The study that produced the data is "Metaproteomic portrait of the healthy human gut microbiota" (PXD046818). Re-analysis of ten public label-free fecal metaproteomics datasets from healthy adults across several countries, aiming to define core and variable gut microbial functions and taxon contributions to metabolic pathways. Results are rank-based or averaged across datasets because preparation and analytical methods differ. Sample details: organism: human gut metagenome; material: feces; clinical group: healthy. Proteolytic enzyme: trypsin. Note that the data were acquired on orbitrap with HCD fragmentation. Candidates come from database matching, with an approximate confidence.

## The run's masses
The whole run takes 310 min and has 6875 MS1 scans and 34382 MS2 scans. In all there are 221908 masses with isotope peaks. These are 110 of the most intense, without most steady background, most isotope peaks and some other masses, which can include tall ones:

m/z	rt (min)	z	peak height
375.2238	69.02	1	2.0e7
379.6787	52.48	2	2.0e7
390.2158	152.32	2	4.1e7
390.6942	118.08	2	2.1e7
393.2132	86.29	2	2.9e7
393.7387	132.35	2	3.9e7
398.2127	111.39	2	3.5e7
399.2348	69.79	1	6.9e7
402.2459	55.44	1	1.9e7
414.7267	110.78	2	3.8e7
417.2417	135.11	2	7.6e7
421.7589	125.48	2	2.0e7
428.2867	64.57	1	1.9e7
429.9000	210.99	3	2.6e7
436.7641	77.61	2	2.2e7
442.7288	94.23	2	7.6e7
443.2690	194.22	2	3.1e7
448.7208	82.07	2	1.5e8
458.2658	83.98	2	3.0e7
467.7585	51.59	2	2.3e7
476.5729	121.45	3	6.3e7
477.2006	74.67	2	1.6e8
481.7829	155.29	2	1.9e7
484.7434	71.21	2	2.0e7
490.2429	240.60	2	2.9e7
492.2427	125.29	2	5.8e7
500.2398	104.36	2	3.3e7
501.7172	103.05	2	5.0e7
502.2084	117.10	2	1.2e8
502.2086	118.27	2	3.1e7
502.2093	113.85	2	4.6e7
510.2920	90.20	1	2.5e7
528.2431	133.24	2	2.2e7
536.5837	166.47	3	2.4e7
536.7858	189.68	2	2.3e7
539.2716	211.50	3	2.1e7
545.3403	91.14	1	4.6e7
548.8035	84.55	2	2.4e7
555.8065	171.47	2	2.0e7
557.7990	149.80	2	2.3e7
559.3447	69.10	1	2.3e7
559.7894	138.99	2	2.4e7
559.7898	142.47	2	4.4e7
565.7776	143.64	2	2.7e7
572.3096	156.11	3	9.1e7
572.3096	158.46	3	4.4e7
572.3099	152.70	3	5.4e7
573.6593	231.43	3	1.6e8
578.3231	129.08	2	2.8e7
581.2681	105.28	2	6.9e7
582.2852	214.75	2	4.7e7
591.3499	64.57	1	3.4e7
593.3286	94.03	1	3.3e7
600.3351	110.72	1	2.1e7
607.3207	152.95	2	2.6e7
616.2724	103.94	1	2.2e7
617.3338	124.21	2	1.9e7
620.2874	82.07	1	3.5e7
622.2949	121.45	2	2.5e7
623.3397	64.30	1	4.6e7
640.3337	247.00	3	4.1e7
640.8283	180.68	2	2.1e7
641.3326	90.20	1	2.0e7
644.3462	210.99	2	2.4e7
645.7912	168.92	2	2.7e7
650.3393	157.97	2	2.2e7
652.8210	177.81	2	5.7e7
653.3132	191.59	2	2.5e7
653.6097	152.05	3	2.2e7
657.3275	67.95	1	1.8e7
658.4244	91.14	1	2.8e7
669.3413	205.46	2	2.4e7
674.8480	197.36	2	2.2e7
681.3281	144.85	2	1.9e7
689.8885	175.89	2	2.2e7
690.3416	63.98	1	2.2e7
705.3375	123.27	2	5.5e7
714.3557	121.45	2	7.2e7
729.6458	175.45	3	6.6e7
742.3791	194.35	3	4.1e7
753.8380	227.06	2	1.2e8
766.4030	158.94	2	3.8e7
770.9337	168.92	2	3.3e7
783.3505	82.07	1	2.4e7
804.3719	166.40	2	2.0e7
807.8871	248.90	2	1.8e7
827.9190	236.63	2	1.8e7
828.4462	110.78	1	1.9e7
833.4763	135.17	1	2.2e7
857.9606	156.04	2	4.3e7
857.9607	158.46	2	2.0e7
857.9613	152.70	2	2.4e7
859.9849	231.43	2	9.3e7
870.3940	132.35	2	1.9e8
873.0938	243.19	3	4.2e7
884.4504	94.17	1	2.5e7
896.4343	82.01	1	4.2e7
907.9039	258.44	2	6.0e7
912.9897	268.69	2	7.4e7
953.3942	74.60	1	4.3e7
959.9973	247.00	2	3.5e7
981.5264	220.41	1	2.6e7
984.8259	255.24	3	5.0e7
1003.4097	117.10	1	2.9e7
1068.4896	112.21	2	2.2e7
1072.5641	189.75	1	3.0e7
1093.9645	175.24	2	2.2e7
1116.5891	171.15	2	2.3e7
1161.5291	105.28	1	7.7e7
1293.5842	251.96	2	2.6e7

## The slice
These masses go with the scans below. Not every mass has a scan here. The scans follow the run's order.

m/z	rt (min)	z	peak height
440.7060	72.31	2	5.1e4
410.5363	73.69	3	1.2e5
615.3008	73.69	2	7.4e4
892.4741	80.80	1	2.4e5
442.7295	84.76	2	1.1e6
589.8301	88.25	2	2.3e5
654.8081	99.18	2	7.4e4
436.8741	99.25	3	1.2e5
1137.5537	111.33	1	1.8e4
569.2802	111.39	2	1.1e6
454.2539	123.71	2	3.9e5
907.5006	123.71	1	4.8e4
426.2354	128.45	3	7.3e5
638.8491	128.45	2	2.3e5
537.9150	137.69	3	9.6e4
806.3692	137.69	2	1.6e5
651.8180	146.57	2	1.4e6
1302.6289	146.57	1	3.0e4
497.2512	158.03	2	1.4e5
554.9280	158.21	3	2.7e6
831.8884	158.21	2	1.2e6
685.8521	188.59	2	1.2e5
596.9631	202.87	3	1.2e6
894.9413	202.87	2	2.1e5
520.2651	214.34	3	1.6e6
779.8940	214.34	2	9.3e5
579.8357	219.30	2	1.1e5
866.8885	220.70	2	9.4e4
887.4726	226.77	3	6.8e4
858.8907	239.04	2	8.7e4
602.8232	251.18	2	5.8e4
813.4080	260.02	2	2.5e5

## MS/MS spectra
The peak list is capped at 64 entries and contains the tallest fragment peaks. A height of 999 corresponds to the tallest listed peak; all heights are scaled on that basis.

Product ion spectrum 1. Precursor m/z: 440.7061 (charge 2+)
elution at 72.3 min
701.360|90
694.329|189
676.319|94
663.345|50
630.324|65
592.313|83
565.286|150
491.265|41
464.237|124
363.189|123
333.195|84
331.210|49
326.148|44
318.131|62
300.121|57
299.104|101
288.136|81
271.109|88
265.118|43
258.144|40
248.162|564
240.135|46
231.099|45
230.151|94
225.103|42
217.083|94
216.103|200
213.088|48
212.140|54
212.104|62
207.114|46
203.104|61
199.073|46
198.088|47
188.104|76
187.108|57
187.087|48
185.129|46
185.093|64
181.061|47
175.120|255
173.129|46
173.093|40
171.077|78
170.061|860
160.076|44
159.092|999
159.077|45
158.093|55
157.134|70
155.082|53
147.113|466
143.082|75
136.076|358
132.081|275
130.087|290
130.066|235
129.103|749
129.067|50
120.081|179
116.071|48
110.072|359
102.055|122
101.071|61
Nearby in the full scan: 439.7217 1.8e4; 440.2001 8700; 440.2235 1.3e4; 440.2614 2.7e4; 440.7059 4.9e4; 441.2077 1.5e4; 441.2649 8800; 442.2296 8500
Ions assigned: y1 (147.11), y2 (248.16), y3 (363.19), y4 (464.24), y5 (565.29), y6 (694.33), y1-H2O (129.10), y1-NH3 (130.09), y2-H2O (230.15), y6-H2O (676.32), a2 (288.14), int(TTD-H2O) (300.12), int(TTD) (318.13), Imm-E (102.06), Imm-W (159.09)
Putative peptide: WETTDTK (0.98)

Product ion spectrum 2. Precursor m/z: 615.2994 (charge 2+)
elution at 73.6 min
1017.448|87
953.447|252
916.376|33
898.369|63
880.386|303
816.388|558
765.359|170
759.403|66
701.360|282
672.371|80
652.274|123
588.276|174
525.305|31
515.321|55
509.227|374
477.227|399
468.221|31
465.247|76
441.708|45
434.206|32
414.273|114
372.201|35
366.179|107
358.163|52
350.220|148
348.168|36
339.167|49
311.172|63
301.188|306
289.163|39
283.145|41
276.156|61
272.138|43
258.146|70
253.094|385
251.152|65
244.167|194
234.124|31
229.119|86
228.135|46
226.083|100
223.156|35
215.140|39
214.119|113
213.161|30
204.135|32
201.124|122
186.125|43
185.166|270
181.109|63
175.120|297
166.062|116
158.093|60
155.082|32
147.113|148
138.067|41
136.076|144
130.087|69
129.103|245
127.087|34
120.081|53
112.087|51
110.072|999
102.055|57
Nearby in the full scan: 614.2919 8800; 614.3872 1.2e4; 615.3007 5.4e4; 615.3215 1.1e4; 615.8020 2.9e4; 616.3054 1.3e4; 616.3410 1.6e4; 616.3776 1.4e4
Ions assigned: y1 (175.12), y2 (289.16), y5 (652.27), y6 (765.36), y7 (880.39), y8 (1017.45), y8²⁺ (509.23), b2 (213.16), b3 (350.22), b4 (465.25), y1-NH3 (158.09), y2-NH3 (272.14), y3-CH4SO (372.20), y5-CH4SO (588.28), y6-CH4SO (701.36), y7-CH4SO (816.39), y8-CH4SO (953.45), y8-CH4SO²⁺ (477.23), a2 (185.17), int(IHD) (366.18), Imm-E (102.06), Imm-H (110.07), Imm-R-NH3 (112.09)
Putative peptide: VIHDISEM[Oxidation]NR (0.99)

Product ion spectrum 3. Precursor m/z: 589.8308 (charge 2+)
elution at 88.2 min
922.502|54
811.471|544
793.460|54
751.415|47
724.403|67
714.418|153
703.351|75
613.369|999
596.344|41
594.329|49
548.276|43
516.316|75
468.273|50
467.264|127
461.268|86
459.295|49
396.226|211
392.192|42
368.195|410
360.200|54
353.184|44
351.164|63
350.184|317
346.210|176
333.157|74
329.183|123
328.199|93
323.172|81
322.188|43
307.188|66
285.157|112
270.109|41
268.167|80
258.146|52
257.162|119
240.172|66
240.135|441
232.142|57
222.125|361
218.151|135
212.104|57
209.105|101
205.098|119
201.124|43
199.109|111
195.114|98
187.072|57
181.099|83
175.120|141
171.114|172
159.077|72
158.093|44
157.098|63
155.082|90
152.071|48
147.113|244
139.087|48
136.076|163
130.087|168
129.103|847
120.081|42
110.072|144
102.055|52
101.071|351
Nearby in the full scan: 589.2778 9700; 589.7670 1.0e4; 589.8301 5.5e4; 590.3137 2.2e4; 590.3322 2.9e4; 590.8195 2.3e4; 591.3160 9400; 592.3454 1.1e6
Ions assigned: y1 (147.11), y2 (218.15), y3 (346.21), y4 (459.30), y5 (516.32), y6 (613.37), y6²⁺ (307.19), y7 (714.42), y8 (811.47), b2 (240.14), b3 (368.20), y1-H2O (129.10), y1-NH3 (130.09), y2-NH3 (201.12), y3-H2O (328.20), y3-NH3 (329.18), y6-NH3 (596.34), y8-H2O (793.46), y9-NH3 (922.50), y9-H2O²⁺ (461.27), b2-H2O (222.13), b3-H2O (350.18), b6-H2O²⁺ (323.17), b7-NH3 (703.35), int(PG) (155.08), int(GI) (171.11), int(PT-H2O) (181.10), int(PT) (199.11), int(KQ) (257.16), int(PGI) (268.17), int(PTPG) (353.18), int(PGIQ) (396.23), int(PGIQA) (467.26), int(PTPGIQ) (594.33), Imm-Q (101.07)
Putative peptide: [Gln->pyro-Glu]-QKQPTPGIQAK (0.99)

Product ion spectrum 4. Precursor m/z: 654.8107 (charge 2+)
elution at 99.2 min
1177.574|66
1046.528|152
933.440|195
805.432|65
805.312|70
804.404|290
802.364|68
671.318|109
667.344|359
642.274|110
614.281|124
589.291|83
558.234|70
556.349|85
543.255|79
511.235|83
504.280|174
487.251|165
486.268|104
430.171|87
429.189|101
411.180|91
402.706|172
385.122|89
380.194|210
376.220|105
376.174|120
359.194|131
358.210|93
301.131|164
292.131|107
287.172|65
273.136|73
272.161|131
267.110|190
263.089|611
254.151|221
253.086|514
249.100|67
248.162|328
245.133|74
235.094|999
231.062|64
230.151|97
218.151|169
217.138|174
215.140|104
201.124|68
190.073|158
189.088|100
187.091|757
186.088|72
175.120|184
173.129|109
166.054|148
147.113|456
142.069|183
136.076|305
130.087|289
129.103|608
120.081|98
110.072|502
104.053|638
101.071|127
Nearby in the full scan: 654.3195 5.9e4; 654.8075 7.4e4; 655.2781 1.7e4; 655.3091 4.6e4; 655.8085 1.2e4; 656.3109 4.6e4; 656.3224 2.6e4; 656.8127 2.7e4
Ions assigned: y1 (147.11), y2 (248.16), y3 (376.22), y4 (504.28), y5 (667.34), y6 (804.40), y6²⁺ (402.71), y7 (933.44), y8 (1046.53), y9 (1177.57), y9²⁺ (589.29), b2 (263.09), b3 (376.17), b5 (642.27), y1-H2O (129.10), y1-NH3 (130.09), y2-H2O (230.15), y3-H2O (358.21), y3-NH3 (359.19), y4-H2O (486.27), y4-NH3 (487.25), a2 (235.09), a5 (614.28), int(ML-CO) (217.14), int(ML) (245.13), int(EH-H2O) (249.10), int(EH) (267.11), int(HY-CO) (273.14), int(YQ) (292.13), int(HY) (301.13), int(LEH) (380.19), int(HYQ) (429.19), int(EHY) (430.17), int(MLEH) (511.24), int(LEHY) (543.26), int(EHYQ) (558.23), Imm-Q (101.07), Imm-M (104.05), Imm-H (110.07), Imm-Y (136.08)
Putative peptide: MMLEHYQQTK (0.99)

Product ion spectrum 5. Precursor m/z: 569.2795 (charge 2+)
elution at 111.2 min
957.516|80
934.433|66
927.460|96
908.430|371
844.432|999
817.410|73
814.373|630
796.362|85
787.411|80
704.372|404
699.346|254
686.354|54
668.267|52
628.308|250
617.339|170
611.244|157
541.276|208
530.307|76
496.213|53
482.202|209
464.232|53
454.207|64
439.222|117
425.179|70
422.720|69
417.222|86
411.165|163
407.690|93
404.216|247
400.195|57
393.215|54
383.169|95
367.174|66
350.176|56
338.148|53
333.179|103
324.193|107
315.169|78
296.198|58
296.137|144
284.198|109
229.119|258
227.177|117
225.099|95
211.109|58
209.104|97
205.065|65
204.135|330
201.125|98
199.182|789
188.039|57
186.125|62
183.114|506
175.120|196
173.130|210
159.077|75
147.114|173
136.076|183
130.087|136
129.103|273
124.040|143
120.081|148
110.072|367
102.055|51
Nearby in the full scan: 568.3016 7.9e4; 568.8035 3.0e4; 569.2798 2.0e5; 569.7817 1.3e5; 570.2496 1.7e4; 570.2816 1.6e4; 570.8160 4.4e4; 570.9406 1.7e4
Ions assigned: y1 (147.11), y2 (204.14), y3 (333.18), y4 (404.22), y5 (541.28), y6 (628.31), y7 (699.35), y7²⁺ (350.18), y8 (814.37), y8²⁺ (407.69), y9 (927.46), y9²⁺ (464.23), b2 (211.11), b3 (324.19), b4 (439.22), b9 (934.43), y1-H2O (129.10), y1-NH3 (130.09), y2-H2O (186.13), y3-H2O (315.17), y8-H2O (796.36), a2 (183.11), a3 (296.20), int(ASH) (296.14), int(HAE) (338.15), int(ASHA) (367.17), int(DASH) (411.17), int(SHAE) (425.18), Imm-E (102.06), Imm-H (110.07)
Putative peptide: [Gln->pyro-Glu]-QVIDASHAEGK (0.99)

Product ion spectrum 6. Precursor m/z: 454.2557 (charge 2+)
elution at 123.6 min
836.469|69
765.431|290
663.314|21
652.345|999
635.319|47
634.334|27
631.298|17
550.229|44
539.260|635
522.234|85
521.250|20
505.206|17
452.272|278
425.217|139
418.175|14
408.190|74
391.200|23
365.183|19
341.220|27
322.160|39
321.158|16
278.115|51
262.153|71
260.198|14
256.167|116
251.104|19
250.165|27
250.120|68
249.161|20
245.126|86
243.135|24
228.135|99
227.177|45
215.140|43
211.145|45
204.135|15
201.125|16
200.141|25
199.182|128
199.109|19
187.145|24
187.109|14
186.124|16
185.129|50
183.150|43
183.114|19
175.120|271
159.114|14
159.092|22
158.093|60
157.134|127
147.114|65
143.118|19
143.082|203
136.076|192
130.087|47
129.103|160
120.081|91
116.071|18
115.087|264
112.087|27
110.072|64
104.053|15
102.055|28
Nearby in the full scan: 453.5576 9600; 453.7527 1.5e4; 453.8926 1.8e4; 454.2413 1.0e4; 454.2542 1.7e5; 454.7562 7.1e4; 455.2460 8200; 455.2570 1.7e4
Ions assigned: y1 (175.12), y2 (262.15), y3 (425.22), y4 (539.26), y5 (652.35), y6 (765.43), y7 (836.47), b2 (143.08), b3 (256.17), y1-NH3 (158.09), y2-NH3 (245.13), y3-NH3 (408.19), y4-H2O (521.25), y4-NH3 (522.23), y5-H2O (634.33), y5-NH3 (635.32), a2 (115.09), int(AI-CO) (157.13), int(AI) (185.13), int(IL-CO) (199.18), int(LN-CO) (200.14), int(IL) (227.18), int(LN) (228.14), int(NY-CO) (250.12), int(YS) (251.10), int(NY) (278.12), int(ILN) (341.22), int(LNY) (391.20), Imm-R-NH3 (112.09), Imm-Y (136.08)
Putative peptide: AAILNYSR (0.99)

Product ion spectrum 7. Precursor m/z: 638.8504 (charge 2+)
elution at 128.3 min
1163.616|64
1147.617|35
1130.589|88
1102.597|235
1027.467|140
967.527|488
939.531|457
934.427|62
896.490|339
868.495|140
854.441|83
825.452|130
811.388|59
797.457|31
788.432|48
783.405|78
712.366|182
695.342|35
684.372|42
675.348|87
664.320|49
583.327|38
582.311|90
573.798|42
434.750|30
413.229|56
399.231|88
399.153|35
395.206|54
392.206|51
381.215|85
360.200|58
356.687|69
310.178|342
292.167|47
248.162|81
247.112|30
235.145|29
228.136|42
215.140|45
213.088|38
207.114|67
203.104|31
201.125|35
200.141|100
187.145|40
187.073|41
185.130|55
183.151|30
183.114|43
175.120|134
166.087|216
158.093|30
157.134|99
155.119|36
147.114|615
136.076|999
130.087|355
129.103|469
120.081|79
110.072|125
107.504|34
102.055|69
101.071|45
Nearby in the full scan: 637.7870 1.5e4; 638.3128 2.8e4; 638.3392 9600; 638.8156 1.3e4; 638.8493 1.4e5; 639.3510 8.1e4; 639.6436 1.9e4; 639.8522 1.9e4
Ions assigned: y1 (147.11), y2 (310.18), y3 (381.22), y10 (1163.62), y10²⁺ (582.31), b5 (583.33), b5²⁺ (292.17), b6 (712.37), b6²⁺ (356.69), b7 (825.45), b7²⁺ (413.23), b8 (896.49), b9 (967.53), b10 (1130.59), y1-H2O (129.10), y1-NH3 (130.09), y10-NH3²⁺ (573.80), b6-NH3 (695.34), a2 (183.15), a6 (684.37), a7 (797.46), a8 (868.50), a9 (939.53), a10 (1102.60), int(LA-CO) (157.13), int(LA) (185.13), Imm-E (102.06), Imm-Y (136.08)
Putative peptide: LPTRDELAAYK (0.99)

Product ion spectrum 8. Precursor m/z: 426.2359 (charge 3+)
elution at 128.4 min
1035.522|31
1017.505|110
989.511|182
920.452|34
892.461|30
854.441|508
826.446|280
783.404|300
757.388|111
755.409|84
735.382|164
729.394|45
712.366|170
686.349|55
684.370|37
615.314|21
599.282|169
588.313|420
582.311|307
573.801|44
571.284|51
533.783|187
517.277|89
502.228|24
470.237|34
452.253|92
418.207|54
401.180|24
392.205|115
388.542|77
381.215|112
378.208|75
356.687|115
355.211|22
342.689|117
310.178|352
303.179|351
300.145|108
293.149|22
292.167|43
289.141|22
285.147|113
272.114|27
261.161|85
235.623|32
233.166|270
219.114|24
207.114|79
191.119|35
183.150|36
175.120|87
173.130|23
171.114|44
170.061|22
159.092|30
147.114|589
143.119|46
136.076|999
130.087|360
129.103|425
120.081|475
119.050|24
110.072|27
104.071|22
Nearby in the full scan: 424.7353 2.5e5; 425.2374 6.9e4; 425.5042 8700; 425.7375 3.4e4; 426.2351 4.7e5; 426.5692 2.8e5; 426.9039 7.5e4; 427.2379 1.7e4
The same neutral mass as scan 7, at another charge and at about the same time. Shared peaks include scan 7's b5²⁺, b6, b6²⁺, y1, y2, y3 and y10²⁺.
Ions assigned: y1 (147.11), y2 (310.18), y3 (381.22), y4 (452.25), y9²⁺ (533.78), y10²⁺ (582.31), y10³⁺ (388.54), b5²⁺ (292.17), b6 (712.37), b6²⁺ (356.69), y1-H2O (129.10), y1-NH3 (130.09), y2-NH3 (293.15), y10-NH3²⁺ (573.80), a2 (183.15), a6 (684.37), int(PTR) (355.21), int(RDE) (401.18), int(PTRD) (470.24), int(TRDE) (502.23), int(PTRDE) (599.28), Imm-Y (136.08)
Putative peptide: LPTRDELAAYK (0.99)
Probable second peptide in the scan: LFAVDQR (2+, m/z 424.74): y1 (175.12), b2 (261.16), y2 (303.18), y3 (418.21), y4 (517.28), y5 (588.31), y6 (735.38)

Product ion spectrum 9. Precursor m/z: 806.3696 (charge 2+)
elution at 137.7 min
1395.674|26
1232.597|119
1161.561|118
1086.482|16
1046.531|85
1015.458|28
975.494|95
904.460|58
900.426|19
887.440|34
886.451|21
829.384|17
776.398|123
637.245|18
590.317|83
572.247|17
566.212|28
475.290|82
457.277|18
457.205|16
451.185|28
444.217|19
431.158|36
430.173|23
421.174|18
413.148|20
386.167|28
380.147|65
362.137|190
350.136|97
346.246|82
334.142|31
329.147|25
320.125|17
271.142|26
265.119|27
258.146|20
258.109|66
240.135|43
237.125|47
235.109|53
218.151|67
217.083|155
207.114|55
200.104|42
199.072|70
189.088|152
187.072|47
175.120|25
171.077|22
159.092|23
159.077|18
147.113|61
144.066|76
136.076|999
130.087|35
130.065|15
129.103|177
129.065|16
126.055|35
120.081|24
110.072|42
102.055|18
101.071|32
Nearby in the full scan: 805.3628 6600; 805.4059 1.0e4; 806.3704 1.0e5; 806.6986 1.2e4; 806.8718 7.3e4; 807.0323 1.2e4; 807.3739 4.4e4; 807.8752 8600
Ions assigned: y1 (147.11), y2 (218.15), y3 (346.25), y4 (475.29), y5 (590.32), y6 (776.40), y7 (904.46), y8 (975.49), y9 (1046.53), y10 (1161.56), y11 (1232.60), b2 (217.08), b3 (380.15), b4 (451.19), b5 (566.21), b6 (637.25), y1-H2O (129.10), y1-NH3 (130.09), y4-H2O (457.28), y7-H2O (886.45), y7-NH3²⁺ (444.22), b2-H2O (199.07), b3-H2O (362.14), a2 (189.09), int(AD-CO) (159.08), int(AD) (187.07), int(AQ) (200.10), int(YA-CO) (207.11), int(YA) (235.11), int(TY-CO) (237.13), int(EK-H2O) (240.14), int(ADA) (258.11), int(EK) (258.15), int(TY) (265.12), int(AAQ) (271.14), int(ADAA) (329.15), int(YAD) (350.14), int(DAAQ) (386.17), int(WDE-H2O) (413.15), int(YADA) (421.17), int(QWD) (430.17), int(WDE) (431.16), Imm-Q (101.07), Imm-E (102.06), Imm-Y (136.08), Imm-W (159.09)
Putative peptide: DTYADAAQWDEKAK (0.99)

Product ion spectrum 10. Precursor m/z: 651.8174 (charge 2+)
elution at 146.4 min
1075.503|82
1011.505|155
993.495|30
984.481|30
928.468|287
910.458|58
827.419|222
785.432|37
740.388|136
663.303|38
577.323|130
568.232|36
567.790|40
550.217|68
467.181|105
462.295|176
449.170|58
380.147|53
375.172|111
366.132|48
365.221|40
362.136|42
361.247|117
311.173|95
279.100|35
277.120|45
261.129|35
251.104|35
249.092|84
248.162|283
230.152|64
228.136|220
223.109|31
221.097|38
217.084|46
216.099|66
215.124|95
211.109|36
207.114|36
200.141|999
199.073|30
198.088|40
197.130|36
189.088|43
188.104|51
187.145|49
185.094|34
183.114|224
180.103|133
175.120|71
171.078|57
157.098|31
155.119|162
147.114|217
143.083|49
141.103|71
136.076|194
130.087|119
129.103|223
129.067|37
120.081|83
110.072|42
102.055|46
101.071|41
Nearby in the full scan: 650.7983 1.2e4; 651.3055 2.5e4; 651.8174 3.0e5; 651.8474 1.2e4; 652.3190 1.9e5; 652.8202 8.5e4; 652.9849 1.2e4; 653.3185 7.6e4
Ions assigned: y1 (147.11), y2 (248.16), y3 (361.25), y4 (462.30), y5 (577.32), y6 (740.39), y7 (827.42), y8 (928.47), y9 (1075.50), b2 (228.14), b3 (375.17), y1-H2O (129.10), y1-NH3 (130.09), y2-H2O (230.15), y8-H2O (910.46), y9-CH4SO (1011.51), b2-NH3 (211.11), b3-CH4SO (311.17), a2 (200.14), int(TS-H2O) (171.08), int(TS) (189.09), int(DT-H2O) (199.07), int(DT) (217.08), int(M[Oxidation]T-CO) (221.10), int(SY-CO) (223.11), int(M[Oxidation]T) (249.09), int(SY) (251.10), int(LM[Oxidation]) (261.13), int(YD) (279.10), int(YDT-H2O) (362.14), int(SYD) (366.13), int(YDT) (380.15), int(TSYD) (467.18), Imm-Y (136.08)
Putative peptide: NLM[Oxidation]TSYDTLTK (0.99)

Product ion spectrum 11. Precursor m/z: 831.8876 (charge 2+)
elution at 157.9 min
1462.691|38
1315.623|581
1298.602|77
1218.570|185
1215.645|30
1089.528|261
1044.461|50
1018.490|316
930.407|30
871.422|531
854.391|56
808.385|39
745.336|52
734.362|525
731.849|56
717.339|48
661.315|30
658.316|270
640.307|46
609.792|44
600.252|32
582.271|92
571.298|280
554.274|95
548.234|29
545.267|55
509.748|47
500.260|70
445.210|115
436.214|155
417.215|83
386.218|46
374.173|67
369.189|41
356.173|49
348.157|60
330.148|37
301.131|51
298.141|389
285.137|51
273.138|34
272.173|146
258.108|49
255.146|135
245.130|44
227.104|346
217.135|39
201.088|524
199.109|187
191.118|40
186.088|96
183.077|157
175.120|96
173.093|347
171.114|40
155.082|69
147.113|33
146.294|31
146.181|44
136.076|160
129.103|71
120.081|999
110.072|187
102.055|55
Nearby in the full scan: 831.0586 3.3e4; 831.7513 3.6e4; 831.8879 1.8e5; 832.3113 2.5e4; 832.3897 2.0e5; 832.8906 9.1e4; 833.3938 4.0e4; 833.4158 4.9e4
Ions assigned: y1 (175.12), y2 (272.17), y3 (386.22), y4 (500.26), y5 (571.30), y6 (734.36), y7 (871.42), y7²⁺ (436.21), y8 (1018.49), y8²⁺ (509.75), y9 (1089.53), y9²⁺ (545.27), y10 (1218.57), y10²⁺ (609.79), y11 (1315.62), y11²⁺ (658.32), y12 (1462.69), y12²⁺ (731.85), b2 (201.09), b3 (348.16), b4 (445.21), y2-NH3 (255.15), y3-NH3 (369.19), y5-NH3 (554.27), y6-NH3 (717.34), y7-NH3 (854.39), y11-NH3 (1298.60), b2-H2O (183.08), b3-H2O (330.15), a1 (102.06), a2 (173.09), a4 (417.22), int(AN) (186.09), int(PE-CO) (199.11), int(FP-CO) (217.14), int(PE) (227.10), int(FP) (245.13), int(HY-CO) (273.14), int(FH) (285.14), int(PEA) (298.14), int(HY) (301.13), int(AFH) (356.17), int(FPE) (374.17), int(PEAFH) (582.27), int(PEAFHY) (745.34), Imm-H (110.07), Imm-F (120.08), Imm-Y (136.08)
Putative peptide: EAFPEAFHYANNPR (0.99)

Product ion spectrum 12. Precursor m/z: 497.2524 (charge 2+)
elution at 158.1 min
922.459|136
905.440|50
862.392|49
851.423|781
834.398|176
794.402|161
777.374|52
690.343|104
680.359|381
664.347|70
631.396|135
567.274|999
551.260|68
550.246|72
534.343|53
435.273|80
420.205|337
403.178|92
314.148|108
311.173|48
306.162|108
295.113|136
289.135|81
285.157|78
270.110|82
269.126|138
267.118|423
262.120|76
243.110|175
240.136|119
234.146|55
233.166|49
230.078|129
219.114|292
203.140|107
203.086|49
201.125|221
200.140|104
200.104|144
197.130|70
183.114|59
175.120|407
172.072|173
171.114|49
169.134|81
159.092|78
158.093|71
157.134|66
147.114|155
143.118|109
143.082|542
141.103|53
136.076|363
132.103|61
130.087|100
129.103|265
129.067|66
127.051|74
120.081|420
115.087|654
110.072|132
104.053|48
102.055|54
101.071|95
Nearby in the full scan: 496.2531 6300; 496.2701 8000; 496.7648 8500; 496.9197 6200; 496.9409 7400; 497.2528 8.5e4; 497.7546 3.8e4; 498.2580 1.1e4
Ions assigned: y1 (175.12), y2 (306.16), y3 (420.21), y4 (567.27), y5 (680.36), y6 (794.40), y7 (851.42), y8 (922.46), b2 (143.08), b3 (200.10), b4 (314.15), y1-NH3 (158.09), y2-NH3 (289.14), y3-NH3 (403.18), y4-NH3 (550.25), y6-NH3 (777.37), y7-NH3 (834.40), y8-NH3 (905.44), a2 (115.09), int(AG-CO) (101.07), int(AG) (129.07), int(GN) (172.07), int(AGN) (243.11), int(FN) (262.12), int(GNI) (285.16), Imm-M (104.05), Imm-F (120.08)
Putative peptide: AAGNIFNMR (0.99)

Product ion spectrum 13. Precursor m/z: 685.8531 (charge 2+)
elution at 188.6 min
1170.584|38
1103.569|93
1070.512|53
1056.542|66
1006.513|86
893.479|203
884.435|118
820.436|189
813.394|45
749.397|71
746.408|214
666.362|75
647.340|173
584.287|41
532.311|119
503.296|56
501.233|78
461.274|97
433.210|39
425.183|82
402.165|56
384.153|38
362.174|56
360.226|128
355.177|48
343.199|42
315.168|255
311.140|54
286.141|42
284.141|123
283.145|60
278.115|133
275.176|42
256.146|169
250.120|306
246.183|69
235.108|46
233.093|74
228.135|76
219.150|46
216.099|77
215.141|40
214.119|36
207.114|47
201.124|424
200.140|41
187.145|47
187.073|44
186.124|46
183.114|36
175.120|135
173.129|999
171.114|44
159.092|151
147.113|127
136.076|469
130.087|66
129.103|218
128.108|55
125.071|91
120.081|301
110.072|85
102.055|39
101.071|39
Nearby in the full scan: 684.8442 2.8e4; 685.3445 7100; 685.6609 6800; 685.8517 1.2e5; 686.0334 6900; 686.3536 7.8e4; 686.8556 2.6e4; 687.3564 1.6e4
Ions assigned: y1 (147.11), y2 (246.18), y3 (360.23), y4 (461.27), y5 (532.31), y6 (647.34), y7 (746.41), y8 (893.48), y9 (1056.54), y10 (1170.58), b2 (201.12), b3 (315.17), y1-H2O (129.10), y1-NH3 (130.09), y3-NH3 (343.20), b2-H2O (183.11), a2 (173.13), int(NV-CO) (186.12), int(DA) (187.07), int(LN-CO) (200.14), int(NV) (214.12), int(TN) (216.10), int(LN) (228.14), int(NY-CO) (250.12), int(NY) (278.12), int(YF-CO) (283.15), int(VDA) (286.14), int(YF) (311.14), int(FVD) (362.17), int(DATN) (402.17), int(NYF) (425.18), int(FVDA) (433.21), Imm-F (120.08), Imm-Y (136.08)
Putative peptide: SLNYFVDATNVK (0.99)

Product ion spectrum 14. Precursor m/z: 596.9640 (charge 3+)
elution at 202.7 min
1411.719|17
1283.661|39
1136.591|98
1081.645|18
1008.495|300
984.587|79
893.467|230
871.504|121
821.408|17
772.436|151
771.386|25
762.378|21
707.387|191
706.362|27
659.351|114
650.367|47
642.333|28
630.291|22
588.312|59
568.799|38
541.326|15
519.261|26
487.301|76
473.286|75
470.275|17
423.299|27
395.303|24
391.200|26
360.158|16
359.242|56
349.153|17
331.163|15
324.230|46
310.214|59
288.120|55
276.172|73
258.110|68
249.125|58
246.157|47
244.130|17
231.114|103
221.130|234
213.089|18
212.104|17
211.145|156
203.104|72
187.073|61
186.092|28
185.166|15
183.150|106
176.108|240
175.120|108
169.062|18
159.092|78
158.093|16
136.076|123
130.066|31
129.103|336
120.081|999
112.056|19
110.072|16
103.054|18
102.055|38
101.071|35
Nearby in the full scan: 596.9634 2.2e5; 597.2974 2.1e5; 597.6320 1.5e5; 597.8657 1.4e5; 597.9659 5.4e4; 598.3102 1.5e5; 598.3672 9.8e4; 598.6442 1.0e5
Ions assigned: y1 (175.12), y2 (246.16), y3 (359.24), y4 (487.30), y5 (650.37), y6 (707.39), y7 (893.47), y8 (1008.50), y9 (1136.59), y9²⁺ (568.80), y10 (1283.66), y10²⁺ (642.33), y12 (1411.72), y12²⁺ (706.36), y14²⁺ (821.41), b2 (249.13), b7²⁺ (391.20), y1-NH3 (158.09), y4-NH3 (470.28), y13-NH3²⁺ (762.38), b2-H2O (231.11), b3-H2O (360.16), a2 (221.13), int(EG-H2O) (169.06), int(EG) (187.07), int(KD) (244.13), int(EGA) (258.11), int(FK) (276.17), int(TEG) (288.12), int(GYQ) (349.15), Imm-Q (101.07), Imm-E (102.06), Imm-F (120.08), Imm-Y (136.08), Imm-W (159.09)
Putative peptide: FTEGAFKDWGYQLAR (0.99)

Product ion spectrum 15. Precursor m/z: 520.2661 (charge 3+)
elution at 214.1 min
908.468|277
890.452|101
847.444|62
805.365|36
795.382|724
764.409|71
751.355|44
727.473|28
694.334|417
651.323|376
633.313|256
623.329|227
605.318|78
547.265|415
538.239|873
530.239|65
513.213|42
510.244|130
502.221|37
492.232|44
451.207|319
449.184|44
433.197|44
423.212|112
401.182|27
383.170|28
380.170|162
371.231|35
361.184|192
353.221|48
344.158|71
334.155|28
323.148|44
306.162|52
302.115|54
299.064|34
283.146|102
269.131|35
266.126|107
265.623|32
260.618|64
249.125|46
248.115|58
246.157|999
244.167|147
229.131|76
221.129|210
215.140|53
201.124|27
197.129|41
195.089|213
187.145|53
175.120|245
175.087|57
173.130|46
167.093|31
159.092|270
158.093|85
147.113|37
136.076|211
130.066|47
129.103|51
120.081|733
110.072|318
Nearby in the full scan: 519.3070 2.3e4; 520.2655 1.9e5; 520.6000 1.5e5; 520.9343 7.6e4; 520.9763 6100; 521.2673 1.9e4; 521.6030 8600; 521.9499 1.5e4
Ions assigned: y1 (175.12), y2 (246.16), y3 (361.18), y4 (547.27), y5 (694.33), y6 (795.38), y7 (908.47), b2 (195.09), b3 (266.13), b4 (323.15), b5 (380.17), b6 (451.21), b7 (538.24), b8 (651.32), b9 (764.41), y1-NH3 (158.09), y2-NH3 (229.13), y3-NH3 (344.16), y4-NH3 (530.24), y4-NH3²⁺ (265.62), y7-H2O (890.45), b3-H2O (248.12), b6-H2O (433.20), b7-H2O²⁺ (260.62), b8-H2O (633.31), b10-H2O (847.44), a2 (167.09), a6 (423.21), a7 (510.24), a8 (623.33), int(SI-CO) (173.13), int(LT-CO) (187.15), int(LT-H2O) (197.13), int(SI) (201.12), int(LT) (215.14), int(TF-CO) (221.13), int(TF) (249.13), int(WD) (302.12), int(FW-CO) (306.16), int(FW) (334.16), int(FWD) (449.18), Imm-H (110.07), Imm-F (120.08), Imm-W (159.09)
Putative peptide: HGAGGASILTFWDAR (0.99)

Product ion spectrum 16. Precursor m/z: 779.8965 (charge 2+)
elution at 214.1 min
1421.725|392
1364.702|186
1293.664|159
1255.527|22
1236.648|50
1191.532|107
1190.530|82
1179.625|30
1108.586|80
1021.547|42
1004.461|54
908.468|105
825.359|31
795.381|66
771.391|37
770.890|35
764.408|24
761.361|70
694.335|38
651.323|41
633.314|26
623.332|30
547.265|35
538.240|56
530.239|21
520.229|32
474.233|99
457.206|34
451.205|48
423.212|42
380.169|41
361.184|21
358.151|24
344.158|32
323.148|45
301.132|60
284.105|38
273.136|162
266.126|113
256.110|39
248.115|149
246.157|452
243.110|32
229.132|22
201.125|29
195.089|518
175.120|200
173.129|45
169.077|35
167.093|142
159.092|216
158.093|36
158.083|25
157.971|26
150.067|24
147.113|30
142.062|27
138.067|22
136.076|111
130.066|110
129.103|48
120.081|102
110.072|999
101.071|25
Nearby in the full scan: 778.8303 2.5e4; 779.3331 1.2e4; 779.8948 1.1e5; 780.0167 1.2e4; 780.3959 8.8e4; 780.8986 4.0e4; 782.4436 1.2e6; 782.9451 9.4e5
The same neutral mass as scan 15, in a different charge state and at about the same time. The peaks in common include that scan's b9, y1, y2, y3, y4, y5, y6 and y7.
Ions assigned: y1 (175.12), y2 (246.16), y3 (361.18), y4 (547.27), y5 (694.34), y6 (795.38), y7 (908.47), y8 (1021.55), y9 (1108.59), y10 (1179.63), y11 (1236.65), y12 (1293.66), y13 (1364.70), y14 (1421.73), b2 (195.09), b3 (266.13), b4 (323.15), b5 (380.17), b6 (451.21), b7 (538.24), b8 (651.32), b9 (764.41), y1-NH3 (158.09), y2-NH3 (229.13), y3-NH3 (344.16), y4-NH3 (530.24), b3-H2O (248.12), b7-H2O (520.23), b8-H2O (633.31), a2 (167.09), a6 (423.21), a8 (623.33), parent-H2O²⁺ (770.89), int(SI-CO) (173.13), int(SI) (201.13), int(GAGG) (243.11), Imm-H (110.07), Imm-F (120.08), Imm-W (159.09), parent-H2O²⁺ M+1 (771.39)
Putative peptide: HGAGGASILTFWDAR (0.99)

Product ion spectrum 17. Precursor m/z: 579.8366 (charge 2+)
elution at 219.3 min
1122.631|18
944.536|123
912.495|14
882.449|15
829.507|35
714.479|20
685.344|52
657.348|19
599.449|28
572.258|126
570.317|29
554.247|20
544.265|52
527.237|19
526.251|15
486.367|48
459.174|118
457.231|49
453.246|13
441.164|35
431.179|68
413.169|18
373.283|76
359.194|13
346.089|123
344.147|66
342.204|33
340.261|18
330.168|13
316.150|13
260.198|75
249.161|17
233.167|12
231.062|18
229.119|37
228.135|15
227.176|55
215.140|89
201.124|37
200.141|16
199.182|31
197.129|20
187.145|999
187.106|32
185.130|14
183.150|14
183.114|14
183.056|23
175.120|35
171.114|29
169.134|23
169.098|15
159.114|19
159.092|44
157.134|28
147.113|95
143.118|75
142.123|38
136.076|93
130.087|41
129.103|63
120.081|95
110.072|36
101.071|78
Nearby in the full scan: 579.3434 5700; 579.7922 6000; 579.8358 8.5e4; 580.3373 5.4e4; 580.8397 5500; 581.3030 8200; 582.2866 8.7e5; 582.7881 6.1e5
Ions assigned: y1 (147.11), y2 (260.20), y3 (373.28), y4 (486.37), y5 (599.45), y6 (714.48), y7 (829.51), y8 (944.54), b2 (215.14), b3 (330.17), y1-H2O (129.10), y1-NH3 (130.09), b2-H2O (197.13), b8-NH3 (882.45), a2 (187.15), int(IL-CO) (199.18), int(LD-CO) (201.12), int(IL) (227.18), int(LD) (229.12), int(DN[Deamidated]) (231.06), int(ILL) (340.26), int(DIL) (342.20), int(LDN[Deamidated]) (344.15), int(DN[Deamidated]D) (346.09), int(N[Deamidated]DIL) (457.23), int(LDN[Deamidated]D) (459.17)
Putative peptide: TLDN[Deamidated]DILLIK (0.99)

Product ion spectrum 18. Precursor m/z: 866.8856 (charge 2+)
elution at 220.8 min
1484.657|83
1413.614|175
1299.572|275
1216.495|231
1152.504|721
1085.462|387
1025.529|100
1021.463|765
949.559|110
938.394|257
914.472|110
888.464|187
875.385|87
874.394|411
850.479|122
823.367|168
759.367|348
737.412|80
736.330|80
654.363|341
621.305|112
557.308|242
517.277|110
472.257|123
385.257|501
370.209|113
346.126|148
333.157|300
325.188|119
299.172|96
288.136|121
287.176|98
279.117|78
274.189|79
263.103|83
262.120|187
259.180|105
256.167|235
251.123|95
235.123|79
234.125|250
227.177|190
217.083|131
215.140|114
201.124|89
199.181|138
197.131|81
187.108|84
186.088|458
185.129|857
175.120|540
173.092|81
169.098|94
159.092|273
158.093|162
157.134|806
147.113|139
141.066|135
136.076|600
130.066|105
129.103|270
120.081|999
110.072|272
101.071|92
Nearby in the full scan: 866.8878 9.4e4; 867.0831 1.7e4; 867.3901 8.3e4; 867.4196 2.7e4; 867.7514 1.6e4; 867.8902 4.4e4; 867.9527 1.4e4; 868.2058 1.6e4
Ions assigned: y1 (175.12), y2 (274.19), y5 (621.31), y6 (736.33), y7 (823.37), y8 (938.39), y9 (1085.46), y10 (1216.50), b2 (185.13), b3 (256.17), b4 (370.21), b5 (517.28), y1-NH3 (158.09), y5-CH4SO (557.31), y7-CH4SO (759.37), y8-CH4SO (874.39), y9-CH4SO (1021.46), y10-CH4SO (1152.50), y11-CH4SO (1299.57), y12-CH4SO (1413.61), y13-CH4SO (1484.66), a2 (157.13), int(LAN) (299.17), int(ANF) (333.16), Imm-F (120.08)
Putative peptide: ALANFMFDSDEAM[Oxidation]VR (0.99)

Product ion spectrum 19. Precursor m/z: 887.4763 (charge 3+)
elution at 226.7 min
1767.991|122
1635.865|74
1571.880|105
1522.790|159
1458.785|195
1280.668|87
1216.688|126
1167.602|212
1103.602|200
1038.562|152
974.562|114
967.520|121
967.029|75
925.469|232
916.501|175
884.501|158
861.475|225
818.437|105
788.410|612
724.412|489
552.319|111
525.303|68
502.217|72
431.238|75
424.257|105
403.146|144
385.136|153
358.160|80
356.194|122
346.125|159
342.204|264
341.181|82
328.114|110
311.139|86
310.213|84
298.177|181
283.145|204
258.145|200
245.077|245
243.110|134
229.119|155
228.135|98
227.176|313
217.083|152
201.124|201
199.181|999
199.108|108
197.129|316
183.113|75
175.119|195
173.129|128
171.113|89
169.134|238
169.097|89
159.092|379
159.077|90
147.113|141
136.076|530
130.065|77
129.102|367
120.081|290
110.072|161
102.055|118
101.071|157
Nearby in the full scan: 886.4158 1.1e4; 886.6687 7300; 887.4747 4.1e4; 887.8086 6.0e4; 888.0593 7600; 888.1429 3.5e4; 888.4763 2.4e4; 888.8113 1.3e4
Ions assigned: y1 (175.12), y3 (431.24), y6 (788.41), y7 (925.47), y8 (1038.56), y9 (1167.60), y10 (1280.67), y12 (1522.79), y13 (1635.87), y13²⁺ (818.44), y15²⁺ (916.50), y16²⁺ (967.03), b2 (227.18), b3 (342.20), y6-CH4SO (724.41), y7-CH4SO (861.48), y8-CH4SO (974.56), y9-CH4SO (1103.60), y10-CH4SO (1216.69), y12-CH4SO (1458.79), y13-CH4SO (1571.88), y15-CH4SO (1767.99), y15-CH4SO²⁺ (884.50), a2 (199.18), int(TGV) (258.15), int(VTP) (298.18), int(PVI) (310.21), int(DET-H2O) (328.11), int(DET) (346.13), int(INQ) (356.19), int(IDE) (358.16), int(DETG) (403.15), int(PVIN) (424.26), int(PVINQ) (552.32), Imm-Q (101.07), Imm-E (102.06), Imm-H (110.07)
Putative peptide: LIDETGVTPVINQIELHPLM[Oxidation]QQR (0.99)

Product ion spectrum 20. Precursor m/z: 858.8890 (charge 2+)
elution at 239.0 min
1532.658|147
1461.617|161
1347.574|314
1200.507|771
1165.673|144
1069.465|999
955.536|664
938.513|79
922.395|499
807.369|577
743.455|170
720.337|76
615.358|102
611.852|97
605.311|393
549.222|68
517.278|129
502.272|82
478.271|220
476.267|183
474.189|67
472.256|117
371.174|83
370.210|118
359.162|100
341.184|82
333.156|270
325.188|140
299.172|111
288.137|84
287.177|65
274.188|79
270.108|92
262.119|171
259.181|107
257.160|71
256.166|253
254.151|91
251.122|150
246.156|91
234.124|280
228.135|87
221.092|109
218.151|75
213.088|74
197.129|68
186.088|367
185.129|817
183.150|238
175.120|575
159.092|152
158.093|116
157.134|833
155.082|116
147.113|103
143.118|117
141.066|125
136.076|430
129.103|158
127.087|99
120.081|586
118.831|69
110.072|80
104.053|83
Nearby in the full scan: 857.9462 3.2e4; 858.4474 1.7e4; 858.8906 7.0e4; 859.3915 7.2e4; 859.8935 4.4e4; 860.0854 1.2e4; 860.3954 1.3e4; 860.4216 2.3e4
Compared with scan 18, this peptide measures about 15.99 Da lighter. The peaks in common include that scan's b2, b3, b4, b5, y1 and y2. Moved by the same mass: scan 18's y5 to 605.31, y6 to 720.34, y7 to 807.37, y8 to 922.40, y9 to 1069.47.
Ions assigned: y1 (175.12), y2 (274.19), y4 (476.27), y5 (605.31), y6 (720.34), y7 (807.37), y8 (922.40), y9 (1069.47), y10 (1200.51), y11 (1347.57), y12 (1461.62), y13 (1532.66), b2 (185.13), b3 (256.17), b4 (370.21), b5 (517.28), y1-NH3 (158.09), y2-NH3 (257.16), a2 (157.13), int(AN) (186.09), int(NF-CO) (234.12), int(NF) (262.12), int(LAN) (299.17), int(ANF) (333.16), Imm-M (104.05), Imm-F (120.08)
Putative peptide: ALANFMFDSDEAMVR (0.99)

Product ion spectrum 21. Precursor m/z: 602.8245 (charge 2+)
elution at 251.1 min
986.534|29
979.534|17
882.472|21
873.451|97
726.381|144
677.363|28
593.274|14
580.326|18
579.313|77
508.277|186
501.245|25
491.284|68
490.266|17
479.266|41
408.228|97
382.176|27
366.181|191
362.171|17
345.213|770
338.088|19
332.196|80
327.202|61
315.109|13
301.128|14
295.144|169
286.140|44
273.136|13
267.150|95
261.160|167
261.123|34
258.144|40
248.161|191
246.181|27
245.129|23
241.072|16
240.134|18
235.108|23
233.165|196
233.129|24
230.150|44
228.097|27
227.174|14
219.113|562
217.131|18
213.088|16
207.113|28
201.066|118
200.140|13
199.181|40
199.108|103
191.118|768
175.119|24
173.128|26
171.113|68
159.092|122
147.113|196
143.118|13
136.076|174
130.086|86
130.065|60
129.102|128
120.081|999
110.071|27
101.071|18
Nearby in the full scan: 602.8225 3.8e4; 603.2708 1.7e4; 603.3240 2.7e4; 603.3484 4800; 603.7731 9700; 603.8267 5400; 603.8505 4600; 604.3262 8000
Ions assigned: y1 (147.11), y2 (248.16), y3 (345.21), y4 (508.28), y5 (579.31), y6 (726.38), y7 (873.45), y8 (986.53), b2 (219.11), b3 (332.20), b4 (479.27), y1-H2O (129.10), y1-NH3 (130.09), y2-H2O (230.15), y3-H2O (327.20), y4-H2O (490.27), a2 (191.12), int(PT-CO) (171.11), int(PT) (199.11), int(AY-CO) (207.11), int(YP-CO) (233.13), int(FL-CO) (233.17), int(AY) (235.11), int(YP) (261.12), int(FL) (261.16), int(FF-CO) (267.15), int(FF) (295.14), int(YPT) (362.17), int(FFA) (366.18), int(FAY) (382.18), int(FLF) (408.23), Imm-F (120.08), Imm-Y (136.08)
Putative peptide: AFLFFAYPTK (0.99)

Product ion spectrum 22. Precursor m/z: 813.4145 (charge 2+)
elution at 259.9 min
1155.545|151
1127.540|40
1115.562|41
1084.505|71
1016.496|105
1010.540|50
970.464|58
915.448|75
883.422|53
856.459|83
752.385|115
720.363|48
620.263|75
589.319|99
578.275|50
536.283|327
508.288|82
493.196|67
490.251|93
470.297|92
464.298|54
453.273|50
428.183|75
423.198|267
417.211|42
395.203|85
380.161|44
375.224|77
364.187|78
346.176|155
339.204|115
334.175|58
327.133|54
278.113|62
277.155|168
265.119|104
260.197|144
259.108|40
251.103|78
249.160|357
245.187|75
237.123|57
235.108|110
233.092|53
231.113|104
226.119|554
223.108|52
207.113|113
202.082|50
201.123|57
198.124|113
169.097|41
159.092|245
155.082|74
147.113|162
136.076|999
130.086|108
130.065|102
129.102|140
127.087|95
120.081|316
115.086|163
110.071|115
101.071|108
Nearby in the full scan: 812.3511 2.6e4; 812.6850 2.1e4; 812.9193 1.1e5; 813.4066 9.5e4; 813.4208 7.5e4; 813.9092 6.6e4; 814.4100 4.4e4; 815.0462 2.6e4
Ions assigned: y1 (147.11), y2 (260.20), y3 (375.22), y4 (490.25), y5 (589.32), y6 (752.39), y7 (915.45), y8 (1016.50), y9 (1115.56), b2 (277.16), b3 (364.19), y1-H2O (129.10), y1-NH3 (130.09), b3-H2O (346.18), a2 (249.16), int(SFV) (334.18), int(TYY) (428.18), int(YVDD) (493.20), Imm-F (120.08), Imm-Y (136.08)
Putative peptide: LYSFVTYYVDDLK (0.99)

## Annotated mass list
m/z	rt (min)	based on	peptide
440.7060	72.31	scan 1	WETTDTK
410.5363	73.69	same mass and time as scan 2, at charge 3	VIHDISEM[Oxidation]NR
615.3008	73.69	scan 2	VIHDISEM[Oxidation]NR
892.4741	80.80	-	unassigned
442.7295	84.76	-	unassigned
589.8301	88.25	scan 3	[Gln->pyro-Glu]-QKQPTPGIQAK
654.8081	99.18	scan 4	MMLEHYQQTK
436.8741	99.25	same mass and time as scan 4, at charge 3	MMLEHYQQTK
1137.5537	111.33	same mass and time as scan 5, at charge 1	[Gln->pyro-Glu]-QVIDASHAEGK
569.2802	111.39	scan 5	[Gln->pyro-Glu]-QVIDASHAEGK
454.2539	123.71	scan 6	AAILNYSR
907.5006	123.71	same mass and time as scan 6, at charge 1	AAILNYSR
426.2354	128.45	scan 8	LPTRDELAAYK
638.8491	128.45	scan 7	LPTRDELAAYK
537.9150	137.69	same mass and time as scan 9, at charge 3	DTYADAAQWDEKAK
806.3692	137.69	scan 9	DTYADAAQWDEKAK
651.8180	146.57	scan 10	NLM[Oxidation]TSYDTLTK
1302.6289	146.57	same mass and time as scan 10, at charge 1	NLM[Oxidation]TSYDTLTK
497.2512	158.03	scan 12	AAGNIFNMR
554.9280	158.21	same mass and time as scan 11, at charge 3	EAFPEAFHYANNPR
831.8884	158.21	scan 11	EAFPEAFHYANNPR
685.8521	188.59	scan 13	SLNYFVDATNVK
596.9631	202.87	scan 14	FTEGAFKDWGYQLAR
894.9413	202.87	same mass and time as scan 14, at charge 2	FTEGAFKDWGYQLAR
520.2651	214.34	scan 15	HGAGGASILTFWDAR
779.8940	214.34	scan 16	HGAGGASILTFWDAR
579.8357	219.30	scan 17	TLDN[Deamidated]DILLIK
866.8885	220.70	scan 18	ALANFMFDSDEAM[Oxidation]VR
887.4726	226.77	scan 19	LIDETGVTPVINQIELHPLM[Oxidation]QQR
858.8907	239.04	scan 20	ALANFMFDSDEAMVR
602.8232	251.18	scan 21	AFLFFAYPTK
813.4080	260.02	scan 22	LYSFVTYYVDDLK